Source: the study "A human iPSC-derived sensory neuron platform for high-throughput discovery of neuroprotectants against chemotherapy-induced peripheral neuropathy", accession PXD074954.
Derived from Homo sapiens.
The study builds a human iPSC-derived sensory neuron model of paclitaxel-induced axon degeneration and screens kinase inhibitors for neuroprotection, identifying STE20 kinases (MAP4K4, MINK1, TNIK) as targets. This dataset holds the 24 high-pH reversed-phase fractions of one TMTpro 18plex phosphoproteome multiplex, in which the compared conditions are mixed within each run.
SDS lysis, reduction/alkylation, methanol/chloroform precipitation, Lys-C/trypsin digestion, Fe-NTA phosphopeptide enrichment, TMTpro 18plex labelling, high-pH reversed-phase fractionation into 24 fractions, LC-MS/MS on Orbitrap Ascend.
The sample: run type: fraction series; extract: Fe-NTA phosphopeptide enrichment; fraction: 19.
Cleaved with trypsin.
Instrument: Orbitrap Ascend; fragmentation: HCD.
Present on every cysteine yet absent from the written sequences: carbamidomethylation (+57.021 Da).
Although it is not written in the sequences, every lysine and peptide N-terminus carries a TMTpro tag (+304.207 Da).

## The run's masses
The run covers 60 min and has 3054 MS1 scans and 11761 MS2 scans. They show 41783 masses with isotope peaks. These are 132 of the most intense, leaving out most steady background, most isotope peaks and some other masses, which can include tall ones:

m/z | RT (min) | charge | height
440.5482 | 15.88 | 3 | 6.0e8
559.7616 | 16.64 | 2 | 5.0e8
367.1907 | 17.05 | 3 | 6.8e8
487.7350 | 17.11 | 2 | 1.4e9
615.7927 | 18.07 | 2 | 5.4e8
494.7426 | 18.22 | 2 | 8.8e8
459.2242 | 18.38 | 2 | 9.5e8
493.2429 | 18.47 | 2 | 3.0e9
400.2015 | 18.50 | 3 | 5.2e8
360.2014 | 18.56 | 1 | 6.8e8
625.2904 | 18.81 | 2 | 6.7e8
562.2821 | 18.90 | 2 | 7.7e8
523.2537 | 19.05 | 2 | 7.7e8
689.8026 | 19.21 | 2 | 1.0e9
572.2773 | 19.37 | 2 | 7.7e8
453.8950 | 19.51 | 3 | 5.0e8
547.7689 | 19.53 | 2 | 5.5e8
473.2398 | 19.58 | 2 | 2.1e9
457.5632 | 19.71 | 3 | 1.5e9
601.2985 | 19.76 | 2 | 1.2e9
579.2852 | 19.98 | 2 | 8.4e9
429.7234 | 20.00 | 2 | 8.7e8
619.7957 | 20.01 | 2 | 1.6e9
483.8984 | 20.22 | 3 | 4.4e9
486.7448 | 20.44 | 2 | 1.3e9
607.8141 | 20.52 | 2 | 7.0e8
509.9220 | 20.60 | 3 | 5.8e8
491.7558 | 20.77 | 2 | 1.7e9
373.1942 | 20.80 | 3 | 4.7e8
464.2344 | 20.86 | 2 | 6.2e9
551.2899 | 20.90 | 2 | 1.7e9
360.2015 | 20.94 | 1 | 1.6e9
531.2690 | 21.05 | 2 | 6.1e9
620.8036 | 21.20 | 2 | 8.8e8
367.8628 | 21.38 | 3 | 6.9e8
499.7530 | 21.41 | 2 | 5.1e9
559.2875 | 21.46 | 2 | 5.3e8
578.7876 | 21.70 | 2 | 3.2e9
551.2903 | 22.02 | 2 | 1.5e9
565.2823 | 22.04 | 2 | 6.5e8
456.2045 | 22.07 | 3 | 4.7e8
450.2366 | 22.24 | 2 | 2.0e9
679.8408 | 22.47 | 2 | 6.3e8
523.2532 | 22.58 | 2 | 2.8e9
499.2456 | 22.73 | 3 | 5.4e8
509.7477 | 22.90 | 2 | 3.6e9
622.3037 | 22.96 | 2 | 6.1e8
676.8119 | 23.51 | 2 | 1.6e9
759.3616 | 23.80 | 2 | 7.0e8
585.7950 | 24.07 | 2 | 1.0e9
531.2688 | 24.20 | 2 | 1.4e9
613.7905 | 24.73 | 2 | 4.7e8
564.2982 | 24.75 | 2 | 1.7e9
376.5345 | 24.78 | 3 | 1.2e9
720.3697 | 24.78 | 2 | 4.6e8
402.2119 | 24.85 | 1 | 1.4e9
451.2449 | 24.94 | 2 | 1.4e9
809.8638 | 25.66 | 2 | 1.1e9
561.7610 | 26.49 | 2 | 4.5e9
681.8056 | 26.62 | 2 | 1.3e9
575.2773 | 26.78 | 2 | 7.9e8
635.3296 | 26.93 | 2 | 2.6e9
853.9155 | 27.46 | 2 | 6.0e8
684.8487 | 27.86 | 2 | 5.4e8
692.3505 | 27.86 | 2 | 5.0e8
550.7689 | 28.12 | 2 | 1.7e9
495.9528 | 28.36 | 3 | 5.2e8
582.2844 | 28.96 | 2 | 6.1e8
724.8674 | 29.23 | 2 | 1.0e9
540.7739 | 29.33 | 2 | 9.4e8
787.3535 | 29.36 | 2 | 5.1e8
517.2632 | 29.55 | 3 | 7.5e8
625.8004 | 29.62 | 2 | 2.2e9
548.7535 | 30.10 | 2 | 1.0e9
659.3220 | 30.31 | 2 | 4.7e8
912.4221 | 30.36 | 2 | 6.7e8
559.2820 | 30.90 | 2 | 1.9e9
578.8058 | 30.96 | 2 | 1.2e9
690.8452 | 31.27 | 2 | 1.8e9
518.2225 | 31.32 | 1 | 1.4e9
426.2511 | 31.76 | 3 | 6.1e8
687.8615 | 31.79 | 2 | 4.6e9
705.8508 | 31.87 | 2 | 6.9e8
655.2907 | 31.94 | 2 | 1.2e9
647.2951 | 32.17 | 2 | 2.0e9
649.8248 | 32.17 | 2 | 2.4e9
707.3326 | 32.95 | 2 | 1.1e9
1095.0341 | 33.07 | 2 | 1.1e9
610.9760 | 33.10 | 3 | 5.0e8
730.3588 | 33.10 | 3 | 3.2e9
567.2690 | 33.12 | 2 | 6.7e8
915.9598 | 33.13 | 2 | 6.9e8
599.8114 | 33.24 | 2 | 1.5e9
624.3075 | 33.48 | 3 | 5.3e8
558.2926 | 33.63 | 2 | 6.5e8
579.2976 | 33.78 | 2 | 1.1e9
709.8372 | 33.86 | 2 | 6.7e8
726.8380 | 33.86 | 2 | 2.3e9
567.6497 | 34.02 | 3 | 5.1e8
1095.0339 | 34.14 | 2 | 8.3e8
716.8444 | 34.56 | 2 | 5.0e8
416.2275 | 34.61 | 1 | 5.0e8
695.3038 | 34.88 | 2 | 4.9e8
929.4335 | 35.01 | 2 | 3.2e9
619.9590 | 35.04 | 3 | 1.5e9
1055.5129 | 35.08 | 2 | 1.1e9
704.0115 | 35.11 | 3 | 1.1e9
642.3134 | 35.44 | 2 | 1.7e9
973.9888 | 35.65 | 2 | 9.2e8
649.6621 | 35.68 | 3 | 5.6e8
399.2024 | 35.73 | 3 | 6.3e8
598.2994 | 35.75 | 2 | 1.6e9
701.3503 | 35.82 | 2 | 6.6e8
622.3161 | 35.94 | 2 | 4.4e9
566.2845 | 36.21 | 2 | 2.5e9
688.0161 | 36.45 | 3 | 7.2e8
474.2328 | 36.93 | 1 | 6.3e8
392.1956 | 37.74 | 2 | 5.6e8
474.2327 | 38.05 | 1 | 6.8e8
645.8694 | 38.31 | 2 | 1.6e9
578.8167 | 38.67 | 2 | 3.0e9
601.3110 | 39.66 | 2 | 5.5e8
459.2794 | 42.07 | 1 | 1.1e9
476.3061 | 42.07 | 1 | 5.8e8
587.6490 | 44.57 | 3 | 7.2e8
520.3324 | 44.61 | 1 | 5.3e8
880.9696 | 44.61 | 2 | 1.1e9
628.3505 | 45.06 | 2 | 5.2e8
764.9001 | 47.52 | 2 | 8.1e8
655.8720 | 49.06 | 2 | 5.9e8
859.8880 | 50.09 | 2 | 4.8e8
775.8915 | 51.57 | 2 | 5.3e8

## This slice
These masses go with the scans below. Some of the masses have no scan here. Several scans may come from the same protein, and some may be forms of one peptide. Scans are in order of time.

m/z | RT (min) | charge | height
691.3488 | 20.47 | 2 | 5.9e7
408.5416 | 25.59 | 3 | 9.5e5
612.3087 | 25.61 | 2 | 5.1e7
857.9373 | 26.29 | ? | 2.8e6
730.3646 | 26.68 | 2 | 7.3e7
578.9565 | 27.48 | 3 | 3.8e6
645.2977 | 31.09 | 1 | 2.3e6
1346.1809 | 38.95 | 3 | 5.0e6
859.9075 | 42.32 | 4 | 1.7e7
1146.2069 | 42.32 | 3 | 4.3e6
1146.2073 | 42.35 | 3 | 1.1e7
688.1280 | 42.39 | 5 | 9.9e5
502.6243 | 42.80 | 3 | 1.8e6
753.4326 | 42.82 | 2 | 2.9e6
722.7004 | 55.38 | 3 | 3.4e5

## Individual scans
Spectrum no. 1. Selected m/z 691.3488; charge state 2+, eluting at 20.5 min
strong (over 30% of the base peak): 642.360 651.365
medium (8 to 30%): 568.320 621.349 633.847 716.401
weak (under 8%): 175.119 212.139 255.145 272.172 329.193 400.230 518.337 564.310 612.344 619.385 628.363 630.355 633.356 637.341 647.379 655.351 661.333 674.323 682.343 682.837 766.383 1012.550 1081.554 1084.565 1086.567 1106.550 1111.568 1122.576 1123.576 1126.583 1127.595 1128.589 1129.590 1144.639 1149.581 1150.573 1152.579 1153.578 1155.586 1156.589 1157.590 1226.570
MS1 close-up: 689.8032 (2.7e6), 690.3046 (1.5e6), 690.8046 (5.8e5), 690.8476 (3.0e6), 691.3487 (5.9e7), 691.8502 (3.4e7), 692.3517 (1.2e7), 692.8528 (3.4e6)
Fragment matches:
175.119 y1
255.145 y2-NH3
272.172 y2
329.193 y3
400.230 y4
518.337 b2
568.320 y6
619.385 a3
630.355 b3-NH3
637.341 y7-H3PO4
642.360 parent-H3PO4++
647.379 b3
682.343 parent-H2O++
682.837 parent-NH3++
716.401 b4-H3PO4
766.383 y8-H3PO4
1012.550 b8-H3PO4
Assignment: GRES(+79.97)PAAGPR (secure)
Protein: Bromodomain adjacent to zinc finger domain protein 2A (BAZ2A, Q9UIF9)

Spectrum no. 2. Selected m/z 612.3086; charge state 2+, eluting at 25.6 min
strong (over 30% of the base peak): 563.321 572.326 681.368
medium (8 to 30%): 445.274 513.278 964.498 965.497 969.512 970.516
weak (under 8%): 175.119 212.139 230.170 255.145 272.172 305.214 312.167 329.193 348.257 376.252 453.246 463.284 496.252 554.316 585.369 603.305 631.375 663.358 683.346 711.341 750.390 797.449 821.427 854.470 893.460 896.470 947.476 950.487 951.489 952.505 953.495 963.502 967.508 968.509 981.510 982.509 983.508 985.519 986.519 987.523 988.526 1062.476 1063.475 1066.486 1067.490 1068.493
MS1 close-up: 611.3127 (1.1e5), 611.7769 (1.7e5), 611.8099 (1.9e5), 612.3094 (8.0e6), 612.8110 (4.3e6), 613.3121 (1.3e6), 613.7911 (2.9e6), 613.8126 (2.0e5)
Fragment matches:
175.119 y1
255.145 y2-NH3
272.172 y2
305.214 cleaved tag
312.167 y3-NH3
329.193 y3
348.257 a1
376.252 b1
445.274 b2-H3PO4
496.252 y5-NH3
513.278 y5
563.321 parent-H3PO4++
603.305 parent-H2O++
663.358 y7-H2O
681.368 y7
683.346 a4
711.341 b4
750.390 y8-H3PO4
797.449 b6-H3PO4
854.470 b7-H3PO4
Assignment: AS(+79.97)PAPSGPR (secure)
Protein: RNA-binding protein 20 (RBM20, Q5T481)

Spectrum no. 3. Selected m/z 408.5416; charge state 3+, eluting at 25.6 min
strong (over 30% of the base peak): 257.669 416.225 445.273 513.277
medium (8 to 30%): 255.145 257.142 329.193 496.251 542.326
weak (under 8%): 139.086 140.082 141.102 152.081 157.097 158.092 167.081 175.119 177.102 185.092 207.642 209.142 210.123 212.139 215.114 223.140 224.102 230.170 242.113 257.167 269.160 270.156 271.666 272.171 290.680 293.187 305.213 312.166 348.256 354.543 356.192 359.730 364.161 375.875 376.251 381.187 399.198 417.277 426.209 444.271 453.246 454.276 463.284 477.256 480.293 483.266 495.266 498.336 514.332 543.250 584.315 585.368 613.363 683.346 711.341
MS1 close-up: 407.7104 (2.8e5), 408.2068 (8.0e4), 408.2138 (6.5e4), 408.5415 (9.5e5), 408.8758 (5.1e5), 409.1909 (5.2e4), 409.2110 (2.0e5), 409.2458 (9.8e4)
The same neutral mass as scan 2, in a different charge state and at about the same time. Shared peaks include scan 2's b1, b4, y1, y2, y3 and y5.
Fragment matches:
157.097 internal-PS-CO
158.092 y1-NH3
167.081 internal-PS-H2O
175.119 y1
185.092 internal-PS
224.102 internal-PSG-H2O
242.113 internal-PSG
255.145 y2-NH3
257.142 y5++
272.171 y2
305.213 cleaved tag
312.166 y3-NH3
329.193 y3
348.256 a1
376.251 b1
399.198 y4-NH3
416.225 y4
445.273 b2-H3PO4
495.266 y5-H2O
496.251 y5-NH3
513.277 y5
542.326 b3-H3PO4
543.250 b2
584.315 y6
613.363 b4-H3PO4
683.346 a4
711.341 b4
Assignment: AS(+79.97)PAPSGPR (secure)
Protein: RNA-binding protein 20 (RBM20, Q5T481)

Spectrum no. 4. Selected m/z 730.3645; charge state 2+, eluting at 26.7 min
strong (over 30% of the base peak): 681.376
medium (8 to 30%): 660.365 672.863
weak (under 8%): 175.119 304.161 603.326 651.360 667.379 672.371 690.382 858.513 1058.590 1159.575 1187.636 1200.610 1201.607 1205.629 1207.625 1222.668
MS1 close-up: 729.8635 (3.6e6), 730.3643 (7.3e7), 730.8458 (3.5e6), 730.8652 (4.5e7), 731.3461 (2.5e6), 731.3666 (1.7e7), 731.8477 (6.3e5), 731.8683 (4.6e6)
Fragment matches:
175.119 y1
304.161 y2
681.376 parent-H3PO4++
858.513 b6-H3PO4
1058.590 b8-H3PO4
1187.636 b9-H3PO4
Assignment: AGSRLS(+79.97)AEER (uncertain); alternatively AGS(+79.97)RLSAEER (uncertain)
Protein: Syntaxin-12 (STX12, Q86Y82)

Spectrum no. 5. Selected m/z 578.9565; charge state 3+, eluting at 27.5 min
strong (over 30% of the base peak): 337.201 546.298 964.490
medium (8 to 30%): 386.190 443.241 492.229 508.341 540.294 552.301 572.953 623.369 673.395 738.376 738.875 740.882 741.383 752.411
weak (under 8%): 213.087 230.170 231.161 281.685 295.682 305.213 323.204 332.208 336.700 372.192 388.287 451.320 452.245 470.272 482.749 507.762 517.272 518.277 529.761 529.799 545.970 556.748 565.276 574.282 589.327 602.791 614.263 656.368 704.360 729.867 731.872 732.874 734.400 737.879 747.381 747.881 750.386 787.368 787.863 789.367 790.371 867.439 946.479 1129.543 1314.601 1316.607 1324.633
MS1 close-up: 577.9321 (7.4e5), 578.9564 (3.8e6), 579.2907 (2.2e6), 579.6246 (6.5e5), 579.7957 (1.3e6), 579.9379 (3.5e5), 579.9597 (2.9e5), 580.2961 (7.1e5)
Fragment matches:
231.161 b1++
305.213 cleaved tag
451.320 y1
507.762 b5-H3PO4++
508.341 y2
546.298 parent-H3PO4+++
556.748 b5++
565.276 b6-H3PO4++
572.953 parent-H2O+++
614.263 b6++
623.369 y3
747.381 a3
1129.543 b6-H3PO4
Assignment: RY(+79.97)ART(+79.97)DGK (outside chance)
Protein: Large ribosomal subunit protein eL24 (RPL24, P83731), if the peptide is right

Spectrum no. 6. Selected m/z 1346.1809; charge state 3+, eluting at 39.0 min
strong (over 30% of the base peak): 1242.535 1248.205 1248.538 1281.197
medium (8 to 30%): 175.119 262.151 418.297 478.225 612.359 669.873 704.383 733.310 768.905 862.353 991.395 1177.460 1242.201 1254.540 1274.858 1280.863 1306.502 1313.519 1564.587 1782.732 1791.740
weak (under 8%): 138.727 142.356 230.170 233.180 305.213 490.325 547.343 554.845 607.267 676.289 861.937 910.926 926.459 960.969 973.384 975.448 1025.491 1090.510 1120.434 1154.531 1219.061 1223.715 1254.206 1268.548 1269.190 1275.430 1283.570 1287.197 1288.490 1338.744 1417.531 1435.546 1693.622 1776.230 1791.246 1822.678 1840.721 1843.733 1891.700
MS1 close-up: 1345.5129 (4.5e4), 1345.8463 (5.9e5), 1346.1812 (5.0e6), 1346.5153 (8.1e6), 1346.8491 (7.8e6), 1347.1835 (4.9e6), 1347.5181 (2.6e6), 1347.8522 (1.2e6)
Fragment matches: -
Assignment: none found

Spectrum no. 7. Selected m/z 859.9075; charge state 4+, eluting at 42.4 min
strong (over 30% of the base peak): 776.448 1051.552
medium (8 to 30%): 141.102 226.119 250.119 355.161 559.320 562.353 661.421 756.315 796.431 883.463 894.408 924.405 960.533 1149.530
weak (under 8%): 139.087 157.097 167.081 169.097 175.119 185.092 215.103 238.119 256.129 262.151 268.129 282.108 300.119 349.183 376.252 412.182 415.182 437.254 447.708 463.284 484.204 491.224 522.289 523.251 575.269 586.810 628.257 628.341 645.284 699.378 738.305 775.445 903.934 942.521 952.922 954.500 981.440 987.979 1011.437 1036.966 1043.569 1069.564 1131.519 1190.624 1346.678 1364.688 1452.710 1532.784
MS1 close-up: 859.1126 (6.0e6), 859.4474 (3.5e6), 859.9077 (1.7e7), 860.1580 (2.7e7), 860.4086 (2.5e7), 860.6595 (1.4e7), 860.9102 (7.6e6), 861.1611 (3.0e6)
Fragment matches:
141.102 internal-PA-CO
157.097 internal-PS-CO
167.081 internal-PS-H2O
169.097 internal-PA
175.119 y1
185.092 internal-PS
215.103 internal-VD
226.119 internal-PQ
238.119 internal-SPA-H2O
256.129 internal-SPA
262.151 y2
282.108 internal-DPS-H2O
300.119 internal-DPS
349.183 y3
355.161 internal-PQE
376.252 b1
412.182 internal-PQEG
415.182 internal-PSTE
447.708 y8++
463.284 b2
491.224 y9++
523.251 internal-PAPQE
559.320 y5
562.353 b3
575.269 y11++
628.257 internal-PQEGSE
628.341 y6-H3PO4
661.421 b4
699.378 y7-H3PO4
776.448 b5
796.431 y8-H3PO4
883.463 y9-H3PO4
894.408 y8
903.934 y18-H3PO4++
942.521 b7-H2O
952.922 y18++
954.500 y10-H3PO4
960.533 b7
981.440 y9
987.979 y20-H3PO4++
1036.966 y20++
1043.569 b8-H2O
1051.552 y11-H3PO4
1131.519 y11-H2O
1149.530 y11
1190.624 b9
1346.678 b11-H2O
1364.688 b11
1452.710 y15-H3PO4
1532.784 b13
Assignment: ASVVDPSTESSPAPQEGSEQPASPAS(+79.97)PLSSR (secure)
Protein: TBC1 domain family member 9B (TBC1D9B, Q66K14)

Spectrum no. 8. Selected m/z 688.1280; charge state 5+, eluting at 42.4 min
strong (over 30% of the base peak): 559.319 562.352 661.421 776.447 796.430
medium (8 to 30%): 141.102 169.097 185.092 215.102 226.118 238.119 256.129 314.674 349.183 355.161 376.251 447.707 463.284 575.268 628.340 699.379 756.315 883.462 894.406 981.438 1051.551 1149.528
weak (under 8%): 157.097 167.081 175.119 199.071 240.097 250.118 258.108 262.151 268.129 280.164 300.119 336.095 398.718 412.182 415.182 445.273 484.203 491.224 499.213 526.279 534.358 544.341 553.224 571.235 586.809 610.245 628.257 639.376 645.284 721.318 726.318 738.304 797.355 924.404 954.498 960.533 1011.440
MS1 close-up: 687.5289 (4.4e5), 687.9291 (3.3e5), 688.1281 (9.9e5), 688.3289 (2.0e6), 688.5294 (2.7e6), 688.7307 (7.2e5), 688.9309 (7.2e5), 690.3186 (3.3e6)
Same neutral mass as scan 7, at another charge and at about the same time. Recurring here: scan 7's y3, y5, y8, y8++, y9, y9++, y11 and y11++.
Fragment matches:
141.102 internal-PA-CO
157.097 internal-PS-CO
167.081 internal-PS-H2O
169.097 internal-PA
175.119 y1
185.092 internal-PS
215.102 internal-VD
226.118 internal-PQ
238.119 internal-SPA-H2O
240.097 internal-QE-H2O
256.129 internal-SPA
258.108 internal-QE
262.151 y2
280.164 y5++
300.119 internal-DPS
314.674 y6-H3PO4++
336.095 internal-PAS(+79.97)
349.183 y3
355.161 internal-PQE
376.251 b1
398.718 y8-H3PO4++
412.182 internal-PQEG
415.182 internal-PSTE
445.273 b2-H2O
447.707 y8++
463.284 b2
491.224 y9++
499.213 internal-PQEGS
526.279 y11-H3PO4++
534.358 a3
544.341 b3-H2O
559.319 y5
562.352 b3
575.268 y11++
628.257 internal-PQEGSE
628.340 y6-H3PO4
661.421 b4
699.379 y7-H3PO4
726.318 y6
776.447 b5
796.430 y8-H3PO4
797.355 y7
883.462 y9-H3PO4
894.406 y8
954.498 y10-H3PO4
960.533 b7
981.438 y9
1051.551 y11-H3PO4
1149.528 y11
Assignment: ASVVDPSTESSPAPQEGSEQPASPAS(+79.97)PLSSR (secure)
Protein: TBC1 domain family member 9B (TBC1D9B, Q66K14)

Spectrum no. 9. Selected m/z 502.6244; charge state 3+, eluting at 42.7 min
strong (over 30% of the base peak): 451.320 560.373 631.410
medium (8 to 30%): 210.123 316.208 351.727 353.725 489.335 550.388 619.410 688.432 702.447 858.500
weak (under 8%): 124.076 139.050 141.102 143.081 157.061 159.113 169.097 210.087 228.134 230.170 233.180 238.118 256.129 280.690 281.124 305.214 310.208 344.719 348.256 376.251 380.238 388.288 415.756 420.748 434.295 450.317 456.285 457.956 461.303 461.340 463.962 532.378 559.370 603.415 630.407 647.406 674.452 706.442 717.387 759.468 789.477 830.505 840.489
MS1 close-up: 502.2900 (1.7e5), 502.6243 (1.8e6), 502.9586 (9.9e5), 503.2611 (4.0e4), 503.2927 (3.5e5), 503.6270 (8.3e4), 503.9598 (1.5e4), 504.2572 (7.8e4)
Fragment matches:
143.081 internal-AA
305.214 cleaved tag
310.208 y3-H3PO4++
348.256 a1
353.725 y4-H3PO4++
376.251 b1
434.295 y1-NH3
451.320 y1
461.340 a2
489.335 b2
532.378 a3
550.388 y2
560.373 b3
603.415 a4
619.410 y3-H3PO4
631.410 b4
674.452 a5
702.447 b5
706.442 y4-H3PO4
717.387 y3
789.477 b6
858.500 b7-H3PO4
Assignment: ALAAASS(+79.97)VK (secure)
Protein: Serine/threonine-protein kinase DCLK2 (DCLK2, Q8N568)

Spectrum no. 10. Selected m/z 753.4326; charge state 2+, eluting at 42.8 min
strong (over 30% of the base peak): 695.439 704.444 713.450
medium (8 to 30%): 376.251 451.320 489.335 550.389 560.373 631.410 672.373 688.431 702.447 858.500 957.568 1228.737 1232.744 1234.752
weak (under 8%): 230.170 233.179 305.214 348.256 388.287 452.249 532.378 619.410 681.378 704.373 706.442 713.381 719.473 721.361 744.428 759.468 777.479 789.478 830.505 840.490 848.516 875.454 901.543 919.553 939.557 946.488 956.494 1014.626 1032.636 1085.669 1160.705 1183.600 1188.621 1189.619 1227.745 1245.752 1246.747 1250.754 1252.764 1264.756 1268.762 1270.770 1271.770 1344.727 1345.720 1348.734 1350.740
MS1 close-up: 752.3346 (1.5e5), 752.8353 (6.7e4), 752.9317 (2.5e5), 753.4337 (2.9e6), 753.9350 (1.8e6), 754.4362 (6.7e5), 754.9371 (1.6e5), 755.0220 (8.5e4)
The same neutral mass as scan 9, at another charge and at about the same time. Shared peaks include that scan's b1, b2, b3, b4, b5, b6, y1 and y2.
Fragment matches:
305.214 cleaved tag
348.256 a1
376.251 b1
451.320 y1
489.335 b2
532.378 a3
550.389 y2
560.373 b3
619.410 y3-H3PO4
631.410 b4
702.447 b5
704.444 parent-H3PO4++
706.442 y4-H3PO4
744.428 parent-H2O++
777.479 y5-H3PO4
789.478 b6
848.516 y6-H3PO4
858.500 b7-H3PO4
875.454 y5
919.553 y7-H3PO4
946.488 y6
957.568 b8-H3PO4
1032.636 y8-H3PO4
Assignment: ALAAASS(+79.97)VK (secure)
Protein: Serine/threonine-protein kinase DCLK2 (DCLK2, Q8N568)

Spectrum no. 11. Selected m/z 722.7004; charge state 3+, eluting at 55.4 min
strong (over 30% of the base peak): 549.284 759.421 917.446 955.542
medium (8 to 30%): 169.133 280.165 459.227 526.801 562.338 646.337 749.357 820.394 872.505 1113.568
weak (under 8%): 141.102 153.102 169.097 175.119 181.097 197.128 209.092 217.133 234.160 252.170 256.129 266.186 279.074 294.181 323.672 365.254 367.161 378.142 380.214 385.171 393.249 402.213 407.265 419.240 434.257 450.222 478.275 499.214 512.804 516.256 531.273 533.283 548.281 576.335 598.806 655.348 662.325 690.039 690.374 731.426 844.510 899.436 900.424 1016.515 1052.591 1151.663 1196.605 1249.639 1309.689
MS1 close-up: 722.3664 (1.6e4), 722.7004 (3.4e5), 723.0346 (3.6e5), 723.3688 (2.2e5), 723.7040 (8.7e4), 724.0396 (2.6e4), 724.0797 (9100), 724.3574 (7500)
Fragment matches:
141.102 internal-PA-CO
169.097 internal-PA
169.133 internal-PV-CO
175.119 y1
197.128 internal-PV
256.129 internal-PAS
279.074 internal-T(+79.97)P
294.181 internal-PVP
378.142 internal-T(+79.97)PV
385.171 internal-PASE
402.213 y3-NH3
419.240 y3
434.257 b1
450.222 y8-H2O++
459.227 y8++
499.214 internal-PASEN
516.256 y4-NH3
531.273 b2-H2O
533.283 y4
548.281 y10-H2O++
549.284 b2
598.806 y11-H3PO4++
646.337 b3
655.348 y12-H3PO4++
662.325 y5
690.039 parent-H3PO4+++
731.426 a4
749.357 y6
759.421 b4
820.394 y7
844.510 a5
872.505 b5
899.436 y8-H2O
900.424 y8-NH3
917.446 y8
955.542 b6-H3PO4
1016.515 y9
1052.591 b7-H3PO4
1113.568 y10
1151.663 b8-H3PO4
1196.605 y11-H3PO4
1249.639 b8
1309.689 y12-H3PO4
Assignment: EDPLLT(+79.97)PVPASENPFR (secure)
Protein: Guanine nucleotide-binding protein G(I)/G(S)/G(O) subunit gamma-2 (GNG2, P59768)

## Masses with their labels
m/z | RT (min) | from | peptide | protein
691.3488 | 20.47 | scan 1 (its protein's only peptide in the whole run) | GRES(+79.97)PAAGPR | BAZ2A (rests on one peptide)
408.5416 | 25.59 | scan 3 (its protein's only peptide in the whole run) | AS(+79.97)PAPSGPR | RBM20 (rests on one peptide)
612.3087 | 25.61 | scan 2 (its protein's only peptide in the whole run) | AS(+79.97)PAPSGPR | RBM20 (rests on one peptide)
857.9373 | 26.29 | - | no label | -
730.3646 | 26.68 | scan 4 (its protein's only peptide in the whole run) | AGSRLS(+79.97)AEER (site uncertain) | STX12 (rests on one peptide)
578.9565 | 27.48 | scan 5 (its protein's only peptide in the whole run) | RY(+79.97)ART(+79.97)DGK (only a guess) | RPL24, if the peptide is right (rests on one peptide)
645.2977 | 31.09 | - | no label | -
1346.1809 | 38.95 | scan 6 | no label | -
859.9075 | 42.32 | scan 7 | ASVVDPSTESSPAPQEGSEQPASPAS(+79.97)PLSSR | TBC1D9B
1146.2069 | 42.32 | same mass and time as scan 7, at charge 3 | ASVVDPSTESSPAPQEGSEQPASPAS(+79.97)PLSSR | TBC1D9B
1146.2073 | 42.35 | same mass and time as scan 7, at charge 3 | ASVVDPSTESSPAPQEGSEQPASPAS(+79.97)PLSSR | TBC1D9B
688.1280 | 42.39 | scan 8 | ASVVDPSTESSPAPQEGSEQPASPAS(+79.97)PLSSR | TBC1D9B
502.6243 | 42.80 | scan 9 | ALAAASS(+79.97)VK | DCLK2
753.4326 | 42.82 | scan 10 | ALAAASS(+79.97)VK | DCLK2
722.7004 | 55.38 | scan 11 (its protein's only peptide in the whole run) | EDPLLT(+79.97)PVPASENPFR | GNG2 (rests on one peptide)